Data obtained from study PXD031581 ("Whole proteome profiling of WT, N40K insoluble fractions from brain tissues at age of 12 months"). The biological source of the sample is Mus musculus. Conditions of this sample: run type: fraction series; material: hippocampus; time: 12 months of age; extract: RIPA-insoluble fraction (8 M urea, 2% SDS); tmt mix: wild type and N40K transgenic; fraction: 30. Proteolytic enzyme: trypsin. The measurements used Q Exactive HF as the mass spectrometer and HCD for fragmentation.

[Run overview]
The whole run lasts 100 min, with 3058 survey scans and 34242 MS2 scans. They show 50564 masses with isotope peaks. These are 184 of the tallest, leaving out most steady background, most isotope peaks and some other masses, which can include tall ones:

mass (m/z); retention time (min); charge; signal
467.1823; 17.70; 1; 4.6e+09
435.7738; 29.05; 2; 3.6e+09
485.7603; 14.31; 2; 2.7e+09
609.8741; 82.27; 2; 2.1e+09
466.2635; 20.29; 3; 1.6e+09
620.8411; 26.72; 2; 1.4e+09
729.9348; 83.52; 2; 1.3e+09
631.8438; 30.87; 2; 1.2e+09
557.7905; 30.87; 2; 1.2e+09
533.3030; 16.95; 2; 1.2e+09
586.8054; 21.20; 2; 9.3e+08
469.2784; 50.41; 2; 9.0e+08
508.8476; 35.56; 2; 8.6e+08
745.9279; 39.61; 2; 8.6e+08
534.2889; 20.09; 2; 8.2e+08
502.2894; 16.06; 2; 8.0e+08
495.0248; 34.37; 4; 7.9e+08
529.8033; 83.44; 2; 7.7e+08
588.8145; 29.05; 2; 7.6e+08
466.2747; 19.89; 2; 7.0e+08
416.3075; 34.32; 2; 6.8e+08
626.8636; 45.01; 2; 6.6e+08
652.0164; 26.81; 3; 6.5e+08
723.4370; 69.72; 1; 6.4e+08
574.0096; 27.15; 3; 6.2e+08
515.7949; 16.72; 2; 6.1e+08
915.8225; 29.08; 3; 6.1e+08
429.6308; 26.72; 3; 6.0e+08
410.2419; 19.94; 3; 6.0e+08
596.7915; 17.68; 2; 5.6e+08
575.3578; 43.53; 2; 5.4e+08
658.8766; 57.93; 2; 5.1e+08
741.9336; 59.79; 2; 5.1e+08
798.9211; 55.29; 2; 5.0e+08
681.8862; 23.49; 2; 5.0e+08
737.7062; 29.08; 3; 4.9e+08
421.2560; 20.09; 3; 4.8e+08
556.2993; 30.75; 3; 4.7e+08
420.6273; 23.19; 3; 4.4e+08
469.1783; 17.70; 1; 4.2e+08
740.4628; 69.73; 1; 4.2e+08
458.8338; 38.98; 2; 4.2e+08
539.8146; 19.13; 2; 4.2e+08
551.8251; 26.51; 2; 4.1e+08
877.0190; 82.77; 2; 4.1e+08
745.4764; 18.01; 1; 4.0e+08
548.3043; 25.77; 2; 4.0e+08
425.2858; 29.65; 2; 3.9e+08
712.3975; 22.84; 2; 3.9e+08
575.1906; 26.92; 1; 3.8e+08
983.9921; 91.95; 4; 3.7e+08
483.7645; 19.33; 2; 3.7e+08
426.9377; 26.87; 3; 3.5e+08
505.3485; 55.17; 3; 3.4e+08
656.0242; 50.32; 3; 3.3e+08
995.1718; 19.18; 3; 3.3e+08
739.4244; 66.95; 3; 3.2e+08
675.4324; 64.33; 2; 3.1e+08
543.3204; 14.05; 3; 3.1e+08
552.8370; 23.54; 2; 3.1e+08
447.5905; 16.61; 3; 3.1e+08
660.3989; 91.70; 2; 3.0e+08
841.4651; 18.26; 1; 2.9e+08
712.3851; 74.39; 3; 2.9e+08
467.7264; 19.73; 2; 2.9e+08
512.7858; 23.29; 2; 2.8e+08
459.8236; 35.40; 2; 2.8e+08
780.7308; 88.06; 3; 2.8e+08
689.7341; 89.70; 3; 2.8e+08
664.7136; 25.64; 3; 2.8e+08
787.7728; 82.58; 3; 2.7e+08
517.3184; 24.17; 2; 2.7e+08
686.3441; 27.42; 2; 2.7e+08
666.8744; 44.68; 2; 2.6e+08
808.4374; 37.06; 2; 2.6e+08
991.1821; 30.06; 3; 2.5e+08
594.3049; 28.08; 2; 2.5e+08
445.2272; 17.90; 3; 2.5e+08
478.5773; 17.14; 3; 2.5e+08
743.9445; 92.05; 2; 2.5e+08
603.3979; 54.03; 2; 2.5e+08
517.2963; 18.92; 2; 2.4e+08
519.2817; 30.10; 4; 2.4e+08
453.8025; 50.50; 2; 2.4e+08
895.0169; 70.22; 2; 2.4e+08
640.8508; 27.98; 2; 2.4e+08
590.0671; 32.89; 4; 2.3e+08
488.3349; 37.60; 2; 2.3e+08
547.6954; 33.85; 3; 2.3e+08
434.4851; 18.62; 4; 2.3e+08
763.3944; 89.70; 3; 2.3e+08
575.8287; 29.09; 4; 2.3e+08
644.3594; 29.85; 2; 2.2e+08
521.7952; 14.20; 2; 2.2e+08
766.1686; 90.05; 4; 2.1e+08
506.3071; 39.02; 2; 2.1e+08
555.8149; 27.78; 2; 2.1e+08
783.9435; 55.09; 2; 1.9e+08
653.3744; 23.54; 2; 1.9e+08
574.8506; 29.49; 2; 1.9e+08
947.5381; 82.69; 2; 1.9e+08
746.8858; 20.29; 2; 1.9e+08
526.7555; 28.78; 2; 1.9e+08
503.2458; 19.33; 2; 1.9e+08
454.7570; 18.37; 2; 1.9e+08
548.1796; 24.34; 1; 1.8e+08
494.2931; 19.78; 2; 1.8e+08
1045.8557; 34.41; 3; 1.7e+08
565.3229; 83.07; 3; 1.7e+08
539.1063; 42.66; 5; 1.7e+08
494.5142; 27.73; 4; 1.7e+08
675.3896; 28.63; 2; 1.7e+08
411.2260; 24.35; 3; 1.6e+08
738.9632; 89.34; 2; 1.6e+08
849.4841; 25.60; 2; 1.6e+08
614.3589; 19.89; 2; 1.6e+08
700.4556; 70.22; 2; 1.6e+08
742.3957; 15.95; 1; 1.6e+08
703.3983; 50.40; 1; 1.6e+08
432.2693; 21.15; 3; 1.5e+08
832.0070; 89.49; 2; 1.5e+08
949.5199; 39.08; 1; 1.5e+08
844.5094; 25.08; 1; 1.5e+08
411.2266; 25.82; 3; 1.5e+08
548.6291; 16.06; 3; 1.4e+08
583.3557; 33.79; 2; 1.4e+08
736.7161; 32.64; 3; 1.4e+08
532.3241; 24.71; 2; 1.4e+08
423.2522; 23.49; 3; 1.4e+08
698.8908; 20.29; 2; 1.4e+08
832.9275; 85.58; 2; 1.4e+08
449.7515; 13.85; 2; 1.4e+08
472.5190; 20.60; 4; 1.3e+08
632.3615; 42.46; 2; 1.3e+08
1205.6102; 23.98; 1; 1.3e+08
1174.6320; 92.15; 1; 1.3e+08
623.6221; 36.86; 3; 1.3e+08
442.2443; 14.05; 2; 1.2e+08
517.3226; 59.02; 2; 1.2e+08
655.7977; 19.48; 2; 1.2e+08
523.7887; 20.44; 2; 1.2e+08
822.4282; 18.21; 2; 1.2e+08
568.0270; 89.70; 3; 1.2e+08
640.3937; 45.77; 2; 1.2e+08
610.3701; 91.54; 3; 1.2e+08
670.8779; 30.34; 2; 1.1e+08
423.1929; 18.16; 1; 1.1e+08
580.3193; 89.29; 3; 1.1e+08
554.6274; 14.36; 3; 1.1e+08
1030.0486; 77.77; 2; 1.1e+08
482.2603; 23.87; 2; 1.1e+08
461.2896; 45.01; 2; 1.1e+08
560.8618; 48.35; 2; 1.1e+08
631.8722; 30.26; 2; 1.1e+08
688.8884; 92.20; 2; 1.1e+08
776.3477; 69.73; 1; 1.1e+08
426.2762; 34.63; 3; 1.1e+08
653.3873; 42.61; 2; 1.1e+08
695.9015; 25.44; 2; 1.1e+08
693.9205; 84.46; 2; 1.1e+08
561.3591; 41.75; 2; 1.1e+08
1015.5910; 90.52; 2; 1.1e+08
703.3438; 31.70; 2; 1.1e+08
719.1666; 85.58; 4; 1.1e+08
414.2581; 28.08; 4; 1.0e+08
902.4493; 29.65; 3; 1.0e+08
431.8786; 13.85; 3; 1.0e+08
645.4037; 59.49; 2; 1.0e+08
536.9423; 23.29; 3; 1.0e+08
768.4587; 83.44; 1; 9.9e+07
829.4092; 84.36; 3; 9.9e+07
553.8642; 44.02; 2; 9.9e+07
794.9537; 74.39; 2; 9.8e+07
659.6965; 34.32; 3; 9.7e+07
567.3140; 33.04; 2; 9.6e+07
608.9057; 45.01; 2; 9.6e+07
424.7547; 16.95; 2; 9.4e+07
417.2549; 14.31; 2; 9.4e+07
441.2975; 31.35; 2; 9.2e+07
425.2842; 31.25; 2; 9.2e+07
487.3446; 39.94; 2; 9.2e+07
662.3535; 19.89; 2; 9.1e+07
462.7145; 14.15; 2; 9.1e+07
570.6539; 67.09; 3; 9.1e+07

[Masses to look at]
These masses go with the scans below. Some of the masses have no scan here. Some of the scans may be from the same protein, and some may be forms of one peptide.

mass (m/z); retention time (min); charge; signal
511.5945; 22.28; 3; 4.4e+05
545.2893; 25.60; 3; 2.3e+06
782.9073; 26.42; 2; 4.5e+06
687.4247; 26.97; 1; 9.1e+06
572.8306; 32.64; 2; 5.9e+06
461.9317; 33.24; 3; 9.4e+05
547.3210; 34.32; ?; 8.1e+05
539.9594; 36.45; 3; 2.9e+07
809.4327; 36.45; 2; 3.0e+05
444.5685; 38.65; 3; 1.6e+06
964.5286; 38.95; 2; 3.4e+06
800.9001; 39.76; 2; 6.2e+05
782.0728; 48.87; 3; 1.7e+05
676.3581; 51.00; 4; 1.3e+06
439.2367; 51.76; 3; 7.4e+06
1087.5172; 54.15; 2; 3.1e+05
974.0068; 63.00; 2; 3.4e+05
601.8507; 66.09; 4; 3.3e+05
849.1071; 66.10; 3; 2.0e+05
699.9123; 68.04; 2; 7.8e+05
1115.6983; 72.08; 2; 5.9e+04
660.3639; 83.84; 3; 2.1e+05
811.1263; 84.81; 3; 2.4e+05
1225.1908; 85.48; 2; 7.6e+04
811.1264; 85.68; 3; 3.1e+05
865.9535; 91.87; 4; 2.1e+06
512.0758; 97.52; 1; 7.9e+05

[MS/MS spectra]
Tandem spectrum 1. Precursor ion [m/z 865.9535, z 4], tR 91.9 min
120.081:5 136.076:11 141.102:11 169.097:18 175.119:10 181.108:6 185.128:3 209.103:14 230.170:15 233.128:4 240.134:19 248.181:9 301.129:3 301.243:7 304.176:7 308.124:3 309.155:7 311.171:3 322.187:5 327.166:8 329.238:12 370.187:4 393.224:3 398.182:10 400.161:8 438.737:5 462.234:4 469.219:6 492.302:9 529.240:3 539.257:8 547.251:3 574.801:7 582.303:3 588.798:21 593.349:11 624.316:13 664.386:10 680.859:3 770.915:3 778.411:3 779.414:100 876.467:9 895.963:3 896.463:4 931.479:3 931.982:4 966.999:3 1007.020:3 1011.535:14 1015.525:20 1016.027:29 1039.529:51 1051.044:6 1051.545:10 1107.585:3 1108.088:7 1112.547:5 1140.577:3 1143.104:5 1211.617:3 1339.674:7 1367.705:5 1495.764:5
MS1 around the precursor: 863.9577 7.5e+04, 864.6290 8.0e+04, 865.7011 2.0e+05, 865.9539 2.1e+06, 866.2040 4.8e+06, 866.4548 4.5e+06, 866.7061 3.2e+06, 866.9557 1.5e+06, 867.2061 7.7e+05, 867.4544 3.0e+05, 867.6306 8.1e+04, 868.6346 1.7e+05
Candidate: (+229.16)-VYTADPYHALAPAASYGVGAVASLYR(+28.03)GGYSR
Chance of being right: 0.75
Runners-up: anything else (0.25)
Explained peaks: imm. Y (136.076), internal AP-CO (141.102), internal AP (169.097), y1 (175.119), internal HA-CO (181.108), internal AL (185.128), internal HA (209.103), whole tag (230.170), internal APA (240.134), internal YH (301.129), a1 (301.243), internal SYG (308.124), internal APAA (311.171), internal HAL (322.187), internal PAAS (327.166), b1 (329.238), internal HALA (393.224), internal PYH (398.182), internal PYHA (469.219), b2 (492.302), y5 (539.257), internal PAASYG (547.251), internal PYHAL (582.303), b8²⁺ (588.798), b3 (593.349), b9²⁺ (624.316), b4 (664.386), b10²⁺ (680.859), y15²⁺ (770.915), b5 (779.414), b6 (876.467), y17²⁺ (895.963), y17²⁺+i (896.463), y18²⁺ (931.479), y18²⁺+i (931.982), y19²⁺ (966.999), y20-NH3²⁺ (1007.020), a7 (1011.535), y20²⁺ (1015.525), y20²⁺+i (1016.027), b7 (1039.529), y21²⁺ (1051.044), y21²⁺+i (1051.545), y22²⁺ (1107.585), y22²⁺+i (1108.088), y10-NH3 (1140.577), y23²⁺ (1143.104), y13-NH3 (1367.705)

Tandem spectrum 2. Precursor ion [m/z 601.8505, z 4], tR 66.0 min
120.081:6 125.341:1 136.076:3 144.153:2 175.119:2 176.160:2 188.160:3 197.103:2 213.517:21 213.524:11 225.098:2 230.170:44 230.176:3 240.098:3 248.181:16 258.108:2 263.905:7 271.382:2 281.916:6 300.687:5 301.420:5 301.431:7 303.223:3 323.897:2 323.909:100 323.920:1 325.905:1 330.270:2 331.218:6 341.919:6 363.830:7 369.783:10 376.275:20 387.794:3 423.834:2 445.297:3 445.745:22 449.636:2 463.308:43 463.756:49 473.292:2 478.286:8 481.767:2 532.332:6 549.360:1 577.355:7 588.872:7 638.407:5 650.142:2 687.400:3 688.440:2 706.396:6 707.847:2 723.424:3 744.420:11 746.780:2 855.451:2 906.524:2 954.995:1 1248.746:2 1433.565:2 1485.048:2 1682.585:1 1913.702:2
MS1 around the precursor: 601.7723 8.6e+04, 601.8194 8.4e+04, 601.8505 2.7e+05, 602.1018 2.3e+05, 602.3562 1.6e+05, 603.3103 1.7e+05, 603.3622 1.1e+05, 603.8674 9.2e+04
Candidate: (+229.16)-TFVEK(+229.16)LVQEQGSHSK(+229.16)
Chance of being right: 0.99
Explained peaks: imm. F (120.081), whole tag (230.170), y3²⁺ (300.687), a1 (303.223), b1 (331.218), y1 (376.275), y2-H2O (445.297), y2 (463.308), b2 (478.286), b5²⁺ (532.332), a3 (549.360), b3 (577.355), b6²⁺ (588.872), b7²⁺ (638.407), y4 (687.400), b4 (706.396), y5 (744.420), y6-NH3 (855.451)

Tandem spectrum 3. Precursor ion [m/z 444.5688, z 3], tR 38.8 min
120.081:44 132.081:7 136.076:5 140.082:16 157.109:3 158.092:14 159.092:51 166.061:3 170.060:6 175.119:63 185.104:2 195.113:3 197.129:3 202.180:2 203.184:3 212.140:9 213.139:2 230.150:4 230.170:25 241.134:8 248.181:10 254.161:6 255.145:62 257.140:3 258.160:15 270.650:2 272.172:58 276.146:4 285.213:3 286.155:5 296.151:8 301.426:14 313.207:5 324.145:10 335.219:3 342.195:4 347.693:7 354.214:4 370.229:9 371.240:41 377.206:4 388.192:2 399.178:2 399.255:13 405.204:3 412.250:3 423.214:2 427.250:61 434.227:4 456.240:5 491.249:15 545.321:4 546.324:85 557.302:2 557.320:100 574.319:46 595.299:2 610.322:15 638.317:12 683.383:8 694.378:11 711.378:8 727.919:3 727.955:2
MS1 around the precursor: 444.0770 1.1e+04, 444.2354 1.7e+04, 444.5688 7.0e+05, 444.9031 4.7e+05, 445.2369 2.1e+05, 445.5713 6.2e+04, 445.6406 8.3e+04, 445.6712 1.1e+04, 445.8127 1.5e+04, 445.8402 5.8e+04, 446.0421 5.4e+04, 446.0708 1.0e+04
Candidate: (+229.16)-M(+15.99)GGFHWVPR
Chance of being right: 0.99
Explained peaks: imm. F (120.081), y1-H2O (157.109), y1-NH3 (158.092), imm. W (159.092), y1 (175.119), internal VP (197.129), whole tag (230.170), y2-H2O (254.161), y2-NH3 (255.145), internal WV-CO (258.160), y4-NH3²⁺ (270.650), y2 (272.172), internal WV (286.155), internal HW-CO (296.151), internal HW (324.145), y5²⁺ (347.693), y3-NH3 (354.214), b2-CH4SO (370.229), y3 (371.240), b1 (377.206), b5²⁺ (388.192), internal GGFH (399.178), internal HWV (423.214), b3-CH4SO (427.250), b2 (434.227), b3 (491.249), y4 (557.320), b4-CH4SO (574.319), a4 (610.322), b4 (638.317), y5 (694.378), b5-CH4SO (711.378)

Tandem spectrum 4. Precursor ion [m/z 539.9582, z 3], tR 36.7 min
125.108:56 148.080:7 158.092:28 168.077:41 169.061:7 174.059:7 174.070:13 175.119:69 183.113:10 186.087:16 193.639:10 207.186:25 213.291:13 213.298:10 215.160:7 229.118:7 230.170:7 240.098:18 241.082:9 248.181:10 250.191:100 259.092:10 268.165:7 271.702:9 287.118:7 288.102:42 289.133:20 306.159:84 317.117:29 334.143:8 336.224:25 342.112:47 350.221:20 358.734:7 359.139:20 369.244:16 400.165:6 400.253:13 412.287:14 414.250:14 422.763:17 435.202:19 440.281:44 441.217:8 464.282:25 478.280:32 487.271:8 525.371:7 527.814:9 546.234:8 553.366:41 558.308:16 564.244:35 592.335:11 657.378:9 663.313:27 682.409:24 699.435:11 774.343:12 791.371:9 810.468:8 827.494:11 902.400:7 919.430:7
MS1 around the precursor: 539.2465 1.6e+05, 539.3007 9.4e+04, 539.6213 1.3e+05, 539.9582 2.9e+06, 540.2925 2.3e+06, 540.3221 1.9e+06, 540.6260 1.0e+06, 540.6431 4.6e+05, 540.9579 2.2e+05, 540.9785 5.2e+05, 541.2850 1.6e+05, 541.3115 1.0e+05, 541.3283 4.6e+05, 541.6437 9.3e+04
Candidate: (+229.16)-RALEQQVEEMR
Chance of being right: 0.99
Explained peaks: y1-NH3 (158.092), y1 (175.119), b1²⁺ (193.639), internal VE (229.118), whole tag (230.170), internal EE-H2O (241.082), internal EE (259.092), y2-NH3 (289.133), y2 (306.159), b4²⁺ (350.221), b5²⁺ (414.250), y3 (435.202), b2-NH3 (440.281), b6²⁺ (478.280), b7²⁺ (527.814), y4-H2O (546.234), b3-NH3 (553.366), y4 (564.244), b8²⁺ (592.335), y5 (663.313), b4-NH3 (682.409), b4 (699.435), y6-NH3 (774.343), y6 (791.371), b5-NH3 (810.468), b5 (827.494), y7-NH3 (902.400), y7 (919.430)

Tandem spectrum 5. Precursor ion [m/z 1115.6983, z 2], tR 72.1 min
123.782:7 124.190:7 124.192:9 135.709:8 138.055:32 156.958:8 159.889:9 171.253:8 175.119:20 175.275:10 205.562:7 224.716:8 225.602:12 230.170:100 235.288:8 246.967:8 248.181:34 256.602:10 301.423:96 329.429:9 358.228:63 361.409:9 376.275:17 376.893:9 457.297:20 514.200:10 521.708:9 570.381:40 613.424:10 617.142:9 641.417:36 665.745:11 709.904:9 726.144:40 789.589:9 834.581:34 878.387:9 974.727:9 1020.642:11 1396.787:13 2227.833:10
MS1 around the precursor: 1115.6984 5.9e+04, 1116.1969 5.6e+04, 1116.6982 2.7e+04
Candidate: (+229.16)-QVLALQSQLADTK(+229.16)K(+229.16)
Chance of being right: 0.90
Explained peaks: whole tag (230.170), b1 (358.228), y1 (376.275), b2 (457.297), b3 (570.381), a4 (613.424), b4 (641.417), y3 (834.581), y5 (1020.642), b11 (1396.787)

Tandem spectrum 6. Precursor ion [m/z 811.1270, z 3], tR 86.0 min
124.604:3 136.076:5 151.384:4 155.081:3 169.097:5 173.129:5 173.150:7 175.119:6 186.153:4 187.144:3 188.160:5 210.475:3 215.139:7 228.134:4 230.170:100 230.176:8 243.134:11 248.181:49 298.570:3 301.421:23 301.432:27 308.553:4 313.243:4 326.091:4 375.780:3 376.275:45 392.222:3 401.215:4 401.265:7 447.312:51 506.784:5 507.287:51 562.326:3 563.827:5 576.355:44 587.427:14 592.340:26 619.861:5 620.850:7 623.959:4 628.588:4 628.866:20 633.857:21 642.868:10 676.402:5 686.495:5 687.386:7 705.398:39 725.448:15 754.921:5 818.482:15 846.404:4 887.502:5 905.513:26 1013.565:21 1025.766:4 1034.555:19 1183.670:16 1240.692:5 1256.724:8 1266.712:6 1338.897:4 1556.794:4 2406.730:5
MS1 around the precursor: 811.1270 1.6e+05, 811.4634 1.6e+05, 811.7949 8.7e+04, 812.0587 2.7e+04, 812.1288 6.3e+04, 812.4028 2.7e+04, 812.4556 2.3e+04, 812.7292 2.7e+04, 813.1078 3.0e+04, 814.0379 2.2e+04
Candidate: (+229.16)-K(+229.16)VDDD(-18.01)LGTIESLEEAK(+229.16)
Chance of being right: 0.45
Runners-up: (+229.16)-K(+229.16)VDD(-18.01)DLGTIESLEEAK(+229.16) (0.40); anything else (0.15)
Same sequence; the site is what is uncertain.
Explained peaks, assuming the first: internal TI-CO (187.144), internal TI (215.139), whole tag (230.170), internal IE (243.134), y1 (376.275), b3²⁺ (401.265), y2 (447.312), b5²⁺ (507.287), b6²⁺ (563.827), y3 (576.355), b1 (587.427), b7²⁺ (592.340), b8-H2O²⁺ (633.857), b8²⁺ (642.868), b2 (686.495), y4-H2O (687.386), y4 (705.398), b10-H2O²⁺ (754.921), y5 (818.482), y6-H2O (887.502), y6 (905.513), b5 (1013.565), y7 (1034.555), b7 (1183.670), b8-H2O (1266.712)

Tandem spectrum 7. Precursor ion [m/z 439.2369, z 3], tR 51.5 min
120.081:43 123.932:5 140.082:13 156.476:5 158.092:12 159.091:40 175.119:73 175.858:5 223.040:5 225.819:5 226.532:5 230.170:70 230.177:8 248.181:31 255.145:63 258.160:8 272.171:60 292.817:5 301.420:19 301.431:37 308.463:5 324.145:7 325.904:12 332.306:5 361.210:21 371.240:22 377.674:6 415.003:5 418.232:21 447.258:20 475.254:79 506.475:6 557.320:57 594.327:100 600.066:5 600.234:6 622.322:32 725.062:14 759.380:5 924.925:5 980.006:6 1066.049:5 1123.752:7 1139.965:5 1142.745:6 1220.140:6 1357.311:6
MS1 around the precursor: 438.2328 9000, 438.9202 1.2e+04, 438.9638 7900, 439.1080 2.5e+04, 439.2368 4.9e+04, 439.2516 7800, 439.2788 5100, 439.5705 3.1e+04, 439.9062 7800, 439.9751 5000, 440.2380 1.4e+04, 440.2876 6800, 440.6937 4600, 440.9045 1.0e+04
Compared with scan 3, the neutral mass is about 16.00 Da lighter. Shared peaks include that scan's y1, y2, y3 and y4. Shifted by that mass: that scan's b1 to 361.210, b2 to 418.232, b3 to 475.254, b4 to 622.322.
Candidate: (+229.16)-MGGFHWVPR
Chance of being right: 0.99
Explained peaks: imm. F (120.081), y1-NH3 (158.092), imm. W (159.091), y1 (175.119), whole tag (230.170), y2-NH3 (255.145), y2 (272.171), internal HW (324.145), b1 (361.210), y3 (371.240), b2 (418.232), a3 (447.258), b3 (475.254), y4 (557.320), a4 (594.327), b4 (622.322), b5 (759.380)

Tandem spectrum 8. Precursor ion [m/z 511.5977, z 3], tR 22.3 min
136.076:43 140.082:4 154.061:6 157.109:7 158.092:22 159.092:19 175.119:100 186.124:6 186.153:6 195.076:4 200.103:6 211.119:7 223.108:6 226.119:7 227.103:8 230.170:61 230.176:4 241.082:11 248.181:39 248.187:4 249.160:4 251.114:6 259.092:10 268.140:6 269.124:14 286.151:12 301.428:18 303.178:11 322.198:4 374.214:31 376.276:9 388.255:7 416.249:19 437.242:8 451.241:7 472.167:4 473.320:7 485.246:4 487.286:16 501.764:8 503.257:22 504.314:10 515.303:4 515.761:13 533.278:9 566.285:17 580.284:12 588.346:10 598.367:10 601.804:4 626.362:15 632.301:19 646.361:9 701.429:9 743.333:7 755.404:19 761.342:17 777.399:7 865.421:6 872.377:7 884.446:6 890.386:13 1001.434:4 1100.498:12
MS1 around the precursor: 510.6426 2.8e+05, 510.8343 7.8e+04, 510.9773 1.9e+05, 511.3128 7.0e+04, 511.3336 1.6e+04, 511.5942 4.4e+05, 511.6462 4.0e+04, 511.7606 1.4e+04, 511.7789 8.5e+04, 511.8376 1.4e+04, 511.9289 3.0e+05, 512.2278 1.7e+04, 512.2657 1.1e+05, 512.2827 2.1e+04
Candidate: (+229.16)-WAREEEEAQR
Chance of being right: 0.90
Explained peaks: y1-H2O (157.109), y1-NH3 (158.092), imm. W (159.092), y1 (175.119), internal AQ (200.103), whole tag (230.170), internal EE-H2O (241.082), internal EE (259.092), y2-NH3 (286.151), y2 (303.178), b3²⁺ (322.198), y3 (374.214), a1 (388.255), b1 (416.249), b5²⁺ (451.241), y4-H2O (485.246), b2 (487.286), y4 (503.257), b6²⁺ (515.761), b7²⁺ (580.284), b3-NH3 (626.362), y5 (632.301), y6-H2O (743.333), b4-NH3 (755.404), y6 (761.342), y7-H2O (872.377), b5-NH3 (884.446), y7 (890.386), y9-NH3 (1100.498)

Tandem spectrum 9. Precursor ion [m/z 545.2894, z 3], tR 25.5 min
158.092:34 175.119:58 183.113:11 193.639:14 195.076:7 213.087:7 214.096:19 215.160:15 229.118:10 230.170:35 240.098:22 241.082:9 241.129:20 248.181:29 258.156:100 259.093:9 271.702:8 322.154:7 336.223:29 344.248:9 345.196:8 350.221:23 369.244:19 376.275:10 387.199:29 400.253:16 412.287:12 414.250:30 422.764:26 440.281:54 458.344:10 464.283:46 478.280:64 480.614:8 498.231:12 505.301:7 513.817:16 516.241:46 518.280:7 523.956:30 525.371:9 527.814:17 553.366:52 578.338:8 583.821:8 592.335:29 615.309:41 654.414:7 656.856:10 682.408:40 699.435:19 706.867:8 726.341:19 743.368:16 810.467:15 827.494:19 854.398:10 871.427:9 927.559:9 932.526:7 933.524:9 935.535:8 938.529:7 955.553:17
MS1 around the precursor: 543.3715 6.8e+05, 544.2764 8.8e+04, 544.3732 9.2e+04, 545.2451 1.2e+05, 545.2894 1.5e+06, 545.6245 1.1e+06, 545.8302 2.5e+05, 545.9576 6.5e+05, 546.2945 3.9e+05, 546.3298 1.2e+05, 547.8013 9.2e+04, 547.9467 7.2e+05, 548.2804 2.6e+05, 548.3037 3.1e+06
Compared with scan 4, this peptide measures about 15.99 Da heavier. Shared peaks include that scan's b4, b4²⁺, b5, b5²⁺, b6²⁺, b7²⁺, b8²⁺ and y1. Moved by the same mass: that scan's y2 to 322.154.
Candidate: (+229.16)-RALEQQVEEM(+15.99)R
Chance of being right: 0.99
Explained peaks: y1-NH3 (158.092), y1 (175.119), b1²⁺ (193.639), whole tag (230.170), y2-CH4SO (258.156), y2 (322.154), b4²⁺ (350.221), y3-CH4SO (387.199), b5²⁺ (414.250), b2-NH3 (440.281), b6²⁺ (478.280), y4-CH4SO (516.241), p-CH4SO³⁺ (523.956), b7²⁺ (527.814), b3-NH3 (553.366), b8-NH3²⁺ (583.821), b8²⁺ (592.335), y5-CH4SO (615.309), b9²⁺ (656.856), b4-NH3 (682.408), b4 (699.435), y6-CH4SO (743.368), b5-NH3 (810.467), b5 (827.494), y7-CH4SO (871.427), a6 (927.559), b6-NH3 (938.529), b6 (955.553)

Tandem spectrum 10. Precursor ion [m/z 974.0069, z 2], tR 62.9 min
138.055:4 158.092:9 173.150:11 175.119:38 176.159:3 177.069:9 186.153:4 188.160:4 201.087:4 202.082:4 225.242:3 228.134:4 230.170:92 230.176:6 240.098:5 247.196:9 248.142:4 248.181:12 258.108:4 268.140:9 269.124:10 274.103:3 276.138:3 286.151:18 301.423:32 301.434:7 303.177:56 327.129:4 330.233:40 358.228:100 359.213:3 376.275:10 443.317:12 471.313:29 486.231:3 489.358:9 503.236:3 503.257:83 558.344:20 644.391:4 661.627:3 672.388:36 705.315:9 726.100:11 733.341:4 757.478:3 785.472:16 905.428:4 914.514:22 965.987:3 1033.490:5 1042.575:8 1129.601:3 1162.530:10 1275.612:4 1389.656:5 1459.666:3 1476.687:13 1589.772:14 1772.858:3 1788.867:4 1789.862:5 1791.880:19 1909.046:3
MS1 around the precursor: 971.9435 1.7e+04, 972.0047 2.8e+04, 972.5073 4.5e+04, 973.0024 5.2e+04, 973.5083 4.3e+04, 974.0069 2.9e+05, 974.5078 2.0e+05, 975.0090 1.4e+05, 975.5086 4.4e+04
Candidate: (+229.16)-QISNLQ(+0.98)QSISDAEQR
Chance of being right: 0.99
Explained peaks: y1-NH3 (158.092), y1 (175.119), internal AE (201.087), internal SN (202.082), internal NL (228.134), whole tag (230.170), internal Q(+0.98)Q (258.108), internal SDA (274.103), y2-NH3 (286.151), y2 (303.177), a1 (330.233), b1 (358.228), a2 (443.317), b2 (471.313), y4-NH3 (486.231), y4 (503.257), b3 (558.344), a4 (644.391), b4 (672.388), y6 (705.315), a5 (757.478), b5 (785.472), y8 (905.428), b6 (914.514), y9 (1033.490), b7 (1042.575), b8 (1129.601), y10 (1162.530), y11 (1275.612), y12 (1389.656), y13-NH3 (1459.666), y13 (1476.687), y14 (1589.772)

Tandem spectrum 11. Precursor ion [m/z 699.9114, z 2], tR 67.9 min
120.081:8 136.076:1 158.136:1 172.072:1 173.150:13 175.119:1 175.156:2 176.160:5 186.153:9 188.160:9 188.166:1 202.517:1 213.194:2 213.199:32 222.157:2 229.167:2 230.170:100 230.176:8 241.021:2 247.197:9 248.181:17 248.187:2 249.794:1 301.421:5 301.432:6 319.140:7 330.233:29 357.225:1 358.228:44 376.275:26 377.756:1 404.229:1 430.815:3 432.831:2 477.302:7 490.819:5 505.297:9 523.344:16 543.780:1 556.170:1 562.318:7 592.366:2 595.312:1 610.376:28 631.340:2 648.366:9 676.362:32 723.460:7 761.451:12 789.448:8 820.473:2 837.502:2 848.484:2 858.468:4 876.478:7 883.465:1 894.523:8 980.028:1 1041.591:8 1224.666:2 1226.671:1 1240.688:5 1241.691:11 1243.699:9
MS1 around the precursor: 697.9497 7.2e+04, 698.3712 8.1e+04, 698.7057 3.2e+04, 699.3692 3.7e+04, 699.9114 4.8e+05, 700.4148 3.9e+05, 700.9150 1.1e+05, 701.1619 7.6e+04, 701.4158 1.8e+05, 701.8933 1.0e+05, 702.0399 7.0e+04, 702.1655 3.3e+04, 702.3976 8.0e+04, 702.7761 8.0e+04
Candidate: (+229.16)-QFGNISFK(+229.16)
Chance of being right: 0.99
Explained peaks: imm. F (120.081), internal GN (172.072), whole tag (230.170), internal FGN (319.140), a1 (330.233), b1 (358.228), y1 (376.275), a2 (477.302), b2 (505.297), y2 (523.344), b3 (562.318), y3-H2O (592.366), y3 (610.376), a4 (648.366), b4 (676.362), y4 (723.460), a5 (761.451), b5 (789.448), y5-NH3 (820.473), y5 (837.502), a6 (848.484), b6-H2O (858.468), b6 (876.478), y6 (894.523), y7 (1041.591)

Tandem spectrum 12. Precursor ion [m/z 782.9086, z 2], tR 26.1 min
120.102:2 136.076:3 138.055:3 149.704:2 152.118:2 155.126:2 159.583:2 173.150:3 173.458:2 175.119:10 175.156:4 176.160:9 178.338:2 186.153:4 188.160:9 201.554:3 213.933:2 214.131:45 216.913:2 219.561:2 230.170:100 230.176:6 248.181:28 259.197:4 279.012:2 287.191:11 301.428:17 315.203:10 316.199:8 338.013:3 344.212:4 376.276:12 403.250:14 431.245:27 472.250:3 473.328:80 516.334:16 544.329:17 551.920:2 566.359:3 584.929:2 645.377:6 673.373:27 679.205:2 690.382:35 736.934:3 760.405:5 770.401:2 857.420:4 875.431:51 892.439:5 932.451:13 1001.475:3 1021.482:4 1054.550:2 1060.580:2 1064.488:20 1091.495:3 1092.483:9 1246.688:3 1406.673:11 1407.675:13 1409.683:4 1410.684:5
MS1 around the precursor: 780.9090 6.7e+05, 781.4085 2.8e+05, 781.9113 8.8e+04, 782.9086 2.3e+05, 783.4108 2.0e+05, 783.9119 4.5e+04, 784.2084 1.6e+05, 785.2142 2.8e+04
Candidate: (+229.16)-GGSLESDGC(+57.02)PK(+229.16)
Chance of being right: 0.99
Explained peaks: whole tag (230.170), a1 (259.197), b1 (287.191), b2 (344.212), y1 (376.276), a3 (403.250), b3 (431.245), y2 (473.328), a4 (516.334), b4 (544.329), a5 (645.377), b5 (673.373), y4 (690.382), b6 (760.405), b7-H2O (857.420), b7 (875.431), y6 (892.439), b8 (932.451), y7 (1021.482), a9 (1064.488), b9 (1092.483)

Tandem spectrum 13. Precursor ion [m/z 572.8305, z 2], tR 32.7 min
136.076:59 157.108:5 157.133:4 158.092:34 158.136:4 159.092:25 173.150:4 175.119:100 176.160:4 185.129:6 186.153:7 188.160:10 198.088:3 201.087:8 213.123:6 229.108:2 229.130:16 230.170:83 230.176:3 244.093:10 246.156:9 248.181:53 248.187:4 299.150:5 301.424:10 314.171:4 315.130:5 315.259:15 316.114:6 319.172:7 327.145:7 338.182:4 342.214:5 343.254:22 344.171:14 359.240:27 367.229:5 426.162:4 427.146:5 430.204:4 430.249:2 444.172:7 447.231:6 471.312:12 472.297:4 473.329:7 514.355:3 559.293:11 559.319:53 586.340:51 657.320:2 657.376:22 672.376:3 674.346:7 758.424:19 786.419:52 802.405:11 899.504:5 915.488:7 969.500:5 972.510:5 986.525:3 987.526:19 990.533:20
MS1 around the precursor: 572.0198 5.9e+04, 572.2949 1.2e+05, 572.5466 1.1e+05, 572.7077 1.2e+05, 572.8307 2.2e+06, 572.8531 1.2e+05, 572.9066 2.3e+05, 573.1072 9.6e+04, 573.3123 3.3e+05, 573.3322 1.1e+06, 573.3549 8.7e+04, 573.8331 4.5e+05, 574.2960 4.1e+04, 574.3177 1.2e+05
Candidate: (+229.16)-LQDAEIAR
Chance of being right: 0.99
Explained peaks: y1-H2O (157.108), internal IA-CO (157.133), y1-NH3 (158.092), y1 (175.119), internal IA (185.129), internal AE (201.087), y2-NH3 (229.130), whole tag (230.170), internal QD (244.093), y2 (246.156), internal AEI (314.171), internal QDA (315.130), a1 (315.259), internal DAE (316.114), y3-NH3 (342.214), b1 (343.254), y3 (359.240), internal QDAE (444.172), b2 (471.312), y5 (559.319), b3 (586.340), y6-NH3 (657.320), b4 (657.376), y6 (674.346), a5 (758.424), b5 (786.419), y7 (802.405), b6 (899.504)

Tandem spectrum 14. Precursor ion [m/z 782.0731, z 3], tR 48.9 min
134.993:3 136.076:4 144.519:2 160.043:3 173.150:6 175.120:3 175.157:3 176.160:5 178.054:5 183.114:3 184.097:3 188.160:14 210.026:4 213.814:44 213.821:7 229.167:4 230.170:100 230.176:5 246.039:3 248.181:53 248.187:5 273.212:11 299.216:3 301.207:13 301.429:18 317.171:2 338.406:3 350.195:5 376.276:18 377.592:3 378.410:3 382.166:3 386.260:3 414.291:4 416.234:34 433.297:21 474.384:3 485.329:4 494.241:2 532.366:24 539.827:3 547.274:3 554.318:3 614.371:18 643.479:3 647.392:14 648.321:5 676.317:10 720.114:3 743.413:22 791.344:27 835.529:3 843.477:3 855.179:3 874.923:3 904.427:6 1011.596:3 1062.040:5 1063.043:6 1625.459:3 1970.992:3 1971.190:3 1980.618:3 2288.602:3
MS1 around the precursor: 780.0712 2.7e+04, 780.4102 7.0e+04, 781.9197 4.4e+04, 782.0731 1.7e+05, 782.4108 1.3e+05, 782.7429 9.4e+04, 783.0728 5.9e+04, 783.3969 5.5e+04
Candidate: (+229.16)-ADMEDLM(+15.99)SSK(+229.16)DDVGK(+229.16)
Chance of being right: 0.99
Explained peaks: whole tag (230.170), a1 (273.212), b1 (301.207), y1 (376.276), b2 (416.234), y2 (433.297), y3 (532.366), b3 (547.274), y4 (647.392), a4 (648.321), b4 (676.317), b5 (791.344), b6 (904.427)

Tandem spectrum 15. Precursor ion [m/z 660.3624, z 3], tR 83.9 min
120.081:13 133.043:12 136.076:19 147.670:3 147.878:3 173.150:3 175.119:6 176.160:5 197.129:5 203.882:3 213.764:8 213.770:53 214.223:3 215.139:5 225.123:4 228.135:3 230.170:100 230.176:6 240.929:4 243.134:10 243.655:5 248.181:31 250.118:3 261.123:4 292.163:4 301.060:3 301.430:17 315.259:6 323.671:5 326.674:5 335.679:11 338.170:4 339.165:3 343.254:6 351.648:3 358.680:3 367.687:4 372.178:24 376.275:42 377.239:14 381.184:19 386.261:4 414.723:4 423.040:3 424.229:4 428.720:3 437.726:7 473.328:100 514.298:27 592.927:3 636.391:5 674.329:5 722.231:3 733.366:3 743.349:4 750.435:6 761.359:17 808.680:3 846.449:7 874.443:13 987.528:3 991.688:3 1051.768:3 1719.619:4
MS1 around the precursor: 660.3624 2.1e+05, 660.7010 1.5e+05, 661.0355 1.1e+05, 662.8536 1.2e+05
Candidate: (+229.16)-FHC(+57.02)SLLELNYPK(+229.16)
Chance of being right: 0.90
Explained peaks: imm. F (120.081), imm. C(cam) (133.043), imm. Y (136.076), internal LE-CO (215.139), internal LE-H2O (225.123), internal LN (228.135), whole tag (230.170), internal LE (243.134), internal YP (261.123), b4-H2O²⁺ (372.178), y1 (376.275), b1 (377.239), b4²⁺ (381.184), b5-H2O²⁺ (428.720), b5²⁺ (437.726), y2 (473.328), b2 (514.298), y3 (636.391), b3 (674.329), a4 (733.366), b4-H2O (743.349), y4 (750.435), b4 (761.359), a5 (846.449), b5 (874.443), b6 (987.528)

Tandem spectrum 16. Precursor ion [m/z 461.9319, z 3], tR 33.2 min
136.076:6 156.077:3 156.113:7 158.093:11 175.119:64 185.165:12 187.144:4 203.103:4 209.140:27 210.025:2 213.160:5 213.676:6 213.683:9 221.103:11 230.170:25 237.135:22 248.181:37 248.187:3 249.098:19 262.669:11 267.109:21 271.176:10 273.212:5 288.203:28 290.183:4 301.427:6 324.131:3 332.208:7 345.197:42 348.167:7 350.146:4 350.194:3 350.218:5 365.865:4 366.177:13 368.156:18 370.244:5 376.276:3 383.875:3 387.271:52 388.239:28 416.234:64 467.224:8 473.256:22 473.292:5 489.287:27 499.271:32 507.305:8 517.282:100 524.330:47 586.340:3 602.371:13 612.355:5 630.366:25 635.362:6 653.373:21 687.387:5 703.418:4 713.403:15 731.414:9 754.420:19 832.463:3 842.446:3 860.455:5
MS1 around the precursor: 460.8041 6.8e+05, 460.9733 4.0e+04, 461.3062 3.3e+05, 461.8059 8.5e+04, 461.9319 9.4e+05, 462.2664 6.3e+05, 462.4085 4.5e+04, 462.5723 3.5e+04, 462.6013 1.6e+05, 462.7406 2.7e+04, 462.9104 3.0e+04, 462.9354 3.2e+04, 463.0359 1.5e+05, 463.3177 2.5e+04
Candidate: (+229.16)-DATLTEHVIR
Chance of being right: 0.99
Explained peaks: y1-NH3 (158.093), y1 (175.119), internal VI-CO (185.165), internal HV-CO (209.140), internal VI (213.160), whole tag (230.170), internal HV (237.135), internal EH-H2O (249.098), y4²⁺ (262.669), internal EH (267.109), y2-NH3 (271.176), y2 (288.203), b1 (345.197), internal EHV-H2O (348.167), internal TEH-H2O (350.146), internal HVI (350.218), internal EHV (366.177), internal TEH (368.156), y3-NH3 (370.244), y3 (387.271), a2 (388.239), b2 (416.234), internal TEHV (467.224), a3 (489.287), b3-H2O (499.271), y4-NH3 (507.305), b3 (517.282), y4 (524.330), a4 (602.371), b4-H2O (612.355), b4 (630.366), y5-H2O (635.362), y5 (653.373), a5 (703.418), b5-H2O (713.403), b5 (731.414), y6 (754.420), a6 (832.463), b6-H2O (842.446), b6 (860.455)

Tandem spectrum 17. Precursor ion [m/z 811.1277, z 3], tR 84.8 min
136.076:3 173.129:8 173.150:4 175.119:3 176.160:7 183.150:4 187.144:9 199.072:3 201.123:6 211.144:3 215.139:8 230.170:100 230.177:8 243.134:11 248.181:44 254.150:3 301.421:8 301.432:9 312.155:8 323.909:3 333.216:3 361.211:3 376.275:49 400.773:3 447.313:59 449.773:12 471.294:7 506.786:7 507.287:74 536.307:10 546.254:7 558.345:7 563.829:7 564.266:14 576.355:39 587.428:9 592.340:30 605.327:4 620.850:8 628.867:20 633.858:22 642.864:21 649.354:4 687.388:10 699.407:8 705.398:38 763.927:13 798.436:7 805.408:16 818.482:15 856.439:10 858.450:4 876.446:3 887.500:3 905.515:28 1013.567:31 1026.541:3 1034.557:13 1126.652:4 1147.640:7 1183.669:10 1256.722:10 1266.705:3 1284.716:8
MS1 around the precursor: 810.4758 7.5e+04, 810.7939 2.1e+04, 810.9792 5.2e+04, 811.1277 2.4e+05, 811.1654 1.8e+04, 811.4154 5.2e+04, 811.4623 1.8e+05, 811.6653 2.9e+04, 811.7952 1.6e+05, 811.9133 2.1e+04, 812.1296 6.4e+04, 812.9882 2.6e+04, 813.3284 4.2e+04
Candidate: (+229.16)-K(+229.16)VD(-18.01)DDLGTIESLEEAK(+229.16)
Chance of being right: 0.45
Runners-up: (+229.16)-K(+229.16)VDD(-18.01)DLGTIESLEEAK(+229.16) (0.45); anything else (0.10)
Same sequence; the site is what is uncertain.
Explained peaks, assuming the first: internal SL-CO (173.129), internal TI-CO (187.144), internal SL (201.123), internal TI (215.139), whole tag (230.170), internal IE (243.134), y1 (376.275), y2 (447.313), b4²⁺ (449.773), b5²⁺ (507.287), y3-H2O (558.345), b6²⁺ (563.829), y3 (576.355), b1 (587.428), b7²⁺ (592.340), b8-H2O²⁺ (633.858), b8²⁺ (642.864), y4-H2O (687.388), b9²⁺ (699.407), y4 (705.398), b10²⁺ (763.927), b11-H2O²⁺ (798.436), y5 (818.482), y6-H2O (887.500), y6 (905.515), b5 (1013.567), y7 (1034.557), b6 (1126.652), y8 (1147.640), b7 (1183.669), a8 (1256.722), b8-H2O (1266.705), b8 (1284.716)

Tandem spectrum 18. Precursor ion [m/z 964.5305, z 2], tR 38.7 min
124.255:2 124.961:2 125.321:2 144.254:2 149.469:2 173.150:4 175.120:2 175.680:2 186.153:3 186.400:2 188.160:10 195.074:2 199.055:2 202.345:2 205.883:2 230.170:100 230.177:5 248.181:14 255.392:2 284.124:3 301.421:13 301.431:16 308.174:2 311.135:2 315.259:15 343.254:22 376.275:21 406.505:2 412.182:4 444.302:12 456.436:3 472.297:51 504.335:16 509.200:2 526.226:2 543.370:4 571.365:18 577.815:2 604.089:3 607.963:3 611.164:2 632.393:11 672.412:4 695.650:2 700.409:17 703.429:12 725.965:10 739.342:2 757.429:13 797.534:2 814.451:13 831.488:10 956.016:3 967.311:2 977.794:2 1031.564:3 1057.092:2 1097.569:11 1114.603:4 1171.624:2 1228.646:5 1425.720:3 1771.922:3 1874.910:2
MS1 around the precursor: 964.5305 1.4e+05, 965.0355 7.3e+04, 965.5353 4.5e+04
Candidate: (+229.16)-LEVEGGPGEQAQQK(+229.16)
Chance of being right: 0.99
Explained peaks: whole tag (230.170), internal PGE (284.124), a1 (315.259), b1 (343.254), y1 (376.275), internal PGEQ (412.182), a2 (444.302), b2 (472.297), y2 (504.335), a3 (543.370), b3 (571.365), y3 (632.393), a4 (672.412), b4 (700.409), y4 (703.429), b5 (757.429), b6 (814.451), y5 (831.488), p-NH3²⁺ (956.016), b9 (1097.569), y8 (1114.603), y9 (1171.624), y10 (1228.646)

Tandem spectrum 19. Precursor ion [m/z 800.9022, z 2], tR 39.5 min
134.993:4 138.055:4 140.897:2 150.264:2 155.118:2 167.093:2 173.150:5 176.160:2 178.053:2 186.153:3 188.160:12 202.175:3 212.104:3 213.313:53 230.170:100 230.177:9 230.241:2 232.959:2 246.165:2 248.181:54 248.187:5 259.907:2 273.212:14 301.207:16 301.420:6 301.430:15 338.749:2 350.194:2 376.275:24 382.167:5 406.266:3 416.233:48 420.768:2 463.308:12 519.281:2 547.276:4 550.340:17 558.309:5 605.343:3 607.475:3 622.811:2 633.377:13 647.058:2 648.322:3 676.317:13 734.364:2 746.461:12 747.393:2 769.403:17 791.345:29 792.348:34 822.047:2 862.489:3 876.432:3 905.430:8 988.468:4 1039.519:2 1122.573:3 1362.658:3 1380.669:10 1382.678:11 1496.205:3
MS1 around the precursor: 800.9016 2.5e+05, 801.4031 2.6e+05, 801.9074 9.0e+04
Compared with scan 14, the neutral mass is about 743.41 Da lighter. The peaks in common include scan 14's b1, b2, b3, b4, b5 and y1.
Candidate: (+229.16)-ADMEDLM(+15.99)SSK(+229.16)
Chance of being right: 0.99
Explained peaks: whole tag (230.170), a1 (273.212), b1 (301.207), y1 (376.275), b2 (416.233), y2 (463.308), a3 (519.281), b3 (547.276), y3 (550.340), y4-CH4SO (633.377), a4 (648.322), b4 (676.317), y5-CH4SO (746.461), b5 (791.345)

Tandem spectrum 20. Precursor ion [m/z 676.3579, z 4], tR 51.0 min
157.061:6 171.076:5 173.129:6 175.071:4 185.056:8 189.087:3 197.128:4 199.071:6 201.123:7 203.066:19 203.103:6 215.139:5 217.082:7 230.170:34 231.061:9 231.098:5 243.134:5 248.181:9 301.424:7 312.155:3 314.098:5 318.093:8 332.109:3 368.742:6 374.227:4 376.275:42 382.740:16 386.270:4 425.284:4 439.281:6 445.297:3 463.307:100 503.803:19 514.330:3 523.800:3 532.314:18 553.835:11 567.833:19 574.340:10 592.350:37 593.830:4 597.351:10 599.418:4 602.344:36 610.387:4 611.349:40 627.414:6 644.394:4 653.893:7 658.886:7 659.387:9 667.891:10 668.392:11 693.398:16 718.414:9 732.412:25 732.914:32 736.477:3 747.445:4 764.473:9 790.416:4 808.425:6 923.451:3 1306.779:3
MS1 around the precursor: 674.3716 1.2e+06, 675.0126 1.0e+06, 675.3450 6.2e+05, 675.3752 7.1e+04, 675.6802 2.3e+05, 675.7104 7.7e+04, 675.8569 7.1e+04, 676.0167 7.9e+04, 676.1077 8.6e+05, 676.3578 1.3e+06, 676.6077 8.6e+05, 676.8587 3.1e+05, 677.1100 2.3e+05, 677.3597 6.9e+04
Candidate: (+229.16)-RQLHIEGASLELSDDDTESK(+229.16) as its M+1 isotope
Chance of being right: 0.99
Explained peaks: internal SL-CO (173.129), internal SD-CO (175.071), internal SD-H2O (185.056), internal DT-CO (189.087), internal DT-H2O (199.071), internal SL (201.123), internal SD (203.066), internal TE-CO (203.103), internal IE-CO (215.139), internal DT (217.082), whole tag (230.170), internal DD (231.061), internal TE (231.098), internal IE (243.134), internal DDT-H2O (314.098), internal SDD (318.093), internal DDT (332.109), b4-NH3²⁺ (374.227), y1 (376.275), b4²⁺ (382.740), b1 (386.270), b5²⁺ (439.281), y2-H2O (445.297), y2 (463.307), b6²⁺ (503.803), b2 (514.330), b7-NH3²⁺ (523.800), b7²⁺ (532.314), b8²⁺ (567.833), y3-H2O (574.340), y3 (592.350), a3 (599.418), b9-H2O²⁺ (602.344), b3-NH3 (610.387), b9²⁺ (611.349), b3 (627.414), b10-H2O²⁺ (658.886), b10-H2O²⁺+i (659.387), b10²⁺ (667.891), b10²⁺+i (668.392), y4 (693.398), b11²⁺ (732.412), b11²⁺+i (732.914), a4 (736.477), b4-NH3 (747.445), b4 (764.473), y5-H2O (790.416), y5 (808.425), y6 (923.451)

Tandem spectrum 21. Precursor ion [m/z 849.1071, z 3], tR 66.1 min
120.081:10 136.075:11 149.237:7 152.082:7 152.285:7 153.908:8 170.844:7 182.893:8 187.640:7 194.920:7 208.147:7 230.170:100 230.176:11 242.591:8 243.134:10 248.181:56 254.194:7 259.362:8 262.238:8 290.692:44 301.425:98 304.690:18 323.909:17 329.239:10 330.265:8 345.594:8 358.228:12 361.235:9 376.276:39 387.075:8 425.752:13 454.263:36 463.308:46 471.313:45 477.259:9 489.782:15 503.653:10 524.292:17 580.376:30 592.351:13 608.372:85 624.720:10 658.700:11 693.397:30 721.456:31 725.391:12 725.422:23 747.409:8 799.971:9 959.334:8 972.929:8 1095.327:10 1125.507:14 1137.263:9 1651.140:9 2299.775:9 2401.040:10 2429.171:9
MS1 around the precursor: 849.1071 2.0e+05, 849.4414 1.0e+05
Candidate: (+229.16)-QLHIEGASLELSDDDTESK(+229.16)
Chance of being right: 0.99
Explained peaks: whole tag (230.170), internal IE (243.134), b3²⁺ (304.690), b1 (358.228), b4²⁺ (361.235), y1 (376.276), b5²⁺ (425.752), b6²⁺ (454.263), y2 (463.308), b2 (471.313), b7²⁺ (489.782), b8-H2O²⁺ (524.292), a3 (580.376), y3 (592.351), b3 (608.372), y4 (693.397), b4 (721.456), y8 (1125.507)

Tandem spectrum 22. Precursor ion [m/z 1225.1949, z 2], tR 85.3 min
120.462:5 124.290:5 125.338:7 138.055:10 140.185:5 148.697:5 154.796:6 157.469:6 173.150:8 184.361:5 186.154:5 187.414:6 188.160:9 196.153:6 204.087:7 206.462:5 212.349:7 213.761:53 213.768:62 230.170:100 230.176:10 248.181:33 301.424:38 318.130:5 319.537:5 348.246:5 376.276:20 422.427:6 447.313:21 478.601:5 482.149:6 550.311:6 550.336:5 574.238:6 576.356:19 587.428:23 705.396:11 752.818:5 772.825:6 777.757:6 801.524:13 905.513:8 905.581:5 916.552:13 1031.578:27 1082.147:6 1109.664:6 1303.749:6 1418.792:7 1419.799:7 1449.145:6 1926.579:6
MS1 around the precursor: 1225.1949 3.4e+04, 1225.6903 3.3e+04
Candidate: (+229.16)-K(+229.16)VDDDLGTIESLEEAK(+229.16)
Chance of being right: 0.90
Explained peaks: whole tag (230.170), y1 (376.276), y2 (447.313), y3 (576.356), b1 (587.428), y4 (705.396), b3 (801.524), y6 (905.513), b4 (916.552), b5 (1031.578), y11 (1418.792), y11+i (1419.799)

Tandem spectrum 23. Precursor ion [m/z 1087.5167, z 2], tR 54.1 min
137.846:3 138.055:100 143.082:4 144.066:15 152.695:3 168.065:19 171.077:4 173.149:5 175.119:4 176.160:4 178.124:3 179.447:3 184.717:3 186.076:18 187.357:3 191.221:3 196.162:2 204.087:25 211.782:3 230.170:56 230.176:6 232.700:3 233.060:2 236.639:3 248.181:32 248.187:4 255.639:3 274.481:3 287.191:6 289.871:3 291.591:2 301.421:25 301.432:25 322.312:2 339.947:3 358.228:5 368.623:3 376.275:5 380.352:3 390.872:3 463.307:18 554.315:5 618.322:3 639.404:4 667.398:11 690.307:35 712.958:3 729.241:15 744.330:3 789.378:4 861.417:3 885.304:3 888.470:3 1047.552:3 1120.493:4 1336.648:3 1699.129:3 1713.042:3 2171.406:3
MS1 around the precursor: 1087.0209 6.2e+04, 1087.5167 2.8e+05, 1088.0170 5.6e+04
Candidate: (+229.16)-GAGC(+57.02)DVAMETLC(+57.02)TDSK(+229.16) as its M+1 isotope
Chance of being right: 0.80
Runners-up: anything else (0.20)
Explained peaks: whole tag (230.170), b1 (287.191), b2 (358.228), y1 (376.275), y2 (463.307), b5 (690.307), b6 (789.378), b9 (1120.493)

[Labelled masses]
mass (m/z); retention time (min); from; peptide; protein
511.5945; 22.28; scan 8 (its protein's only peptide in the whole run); (+229.16)-WAREEEEAQR; Gigyf2 (rests on one peptide)
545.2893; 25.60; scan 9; (+229.16)-RALEQQVEEM(+15.99)R; Myh10
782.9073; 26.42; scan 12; (+229.16)-GGSLESDGC(+57.02)PK(+229.16); Mecp2
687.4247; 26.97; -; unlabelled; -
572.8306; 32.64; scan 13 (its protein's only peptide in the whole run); (+229.16)-LQDAEIAR; S100a6 (rests on one peptide)
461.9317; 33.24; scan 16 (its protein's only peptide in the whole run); (+229.16)-DATLTEHVIR; Ppp2r5b (rests on one peptide)
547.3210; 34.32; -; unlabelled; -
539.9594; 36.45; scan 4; (+229.16)-RALEQQVEEMR; Myh10
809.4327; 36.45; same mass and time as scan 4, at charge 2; (+229.16)-RALEQQVEEMR; Myh10
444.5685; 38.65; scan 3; (+229.16)-M(+15.99)GGFHWVPR; Tceal5 (or a close relative)
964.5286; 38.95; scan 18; (+229.16)-LEVEGGPGEQAQQK(+229.16); Tceal5
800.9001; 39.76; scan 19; (+229.16)-ADMEDLM(+15.99)SSK(+229.16); Myh10
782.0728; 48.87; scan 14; (+229.16)-ADMEDLM(+15.99)SSK(+229.16)DDVGK(+229.16); Myh10
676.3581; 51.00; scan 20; (+229.16)-RQLHIEGASLELSDDDTESK(+229.16) as its M+1 isotope; Myh10
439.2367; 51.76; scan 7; (+229.16)-MGGFHWVPR; Tceal5 (or a close relative)
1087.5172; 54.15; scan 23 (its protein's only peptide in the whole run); (+229.16)-GAGC(+57.02)DVAMETLC(+57.02)TDSK(+229.16) as its M+1 isotope (uncertain); Tenm3, if the peptide is right (rests on one peptide)
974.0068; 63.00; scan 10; (+229.16)-QISNLQ(+0.98)QSISDAEQR; KRT1 of Homo sapiens (or a close relative), a contaminant
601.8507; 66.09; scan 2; (+229.16)-TFVEK(+229.16)LVQEQGSHSK(+229.16); Myh10
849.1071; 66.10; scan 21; (+229.16)-QLHIEGASLELSDDDTESK(+229.16); Myh10
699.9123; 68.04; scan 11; (+229.16)-QFGNISFK(+229.16); Myh10
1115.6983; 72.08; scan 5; (+229.16)-QVLALQSQLADTK(+229.16)K(+229.16); Myh10
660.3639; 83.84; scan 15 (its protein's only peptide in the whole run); (+229.16)-FHC(+57.02)SLLELNYPK(+229.16); Naga (rests on one peptide)
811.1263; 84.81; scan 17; (+229.16)-K(+229.16)VD(-18.01)DDLGTIESLEEAK(+229.16) (site uncertain); Myh10
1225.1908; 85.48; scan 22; (+229.16)-K(+229.16)VDDDLGTIESLEEAK(+229.16); Myh10
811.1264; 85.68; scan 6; (+229.16)-K(+229.16)VDDD(-18.01)LGTIESLEEAK(+229.16) (site uncertain); Myh10
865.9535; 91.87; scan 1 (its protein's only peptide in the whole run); (+229.16)-VYTADPYHALAPAASYGVGAVASLYR(+28.03)GGYSR (uncertain); Rbfox2, if the peptide is right (rests on one peptide)
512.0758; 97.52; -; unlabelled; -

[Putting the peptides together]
- Scans 2, 4, 5, 6, 9, 11, 14, 17, 19, 20, 21 and 22: 9 peptides of Myosin-10 (Myh10, Q61879). These scans cover residues 355-362, 548-562, 1365-1394, 1511-1525, 1535-1545 and 1944-1963 of its 1976 residues.
- Scans 3, 7 and 18: 2 peptides of Transcription elongation factor A protein-like 5 (Tceal5, Q8CCT4). These scans cover residues 47-60 and 158-166 of its 200 residues. 1 of the peptides could also come from a close relative.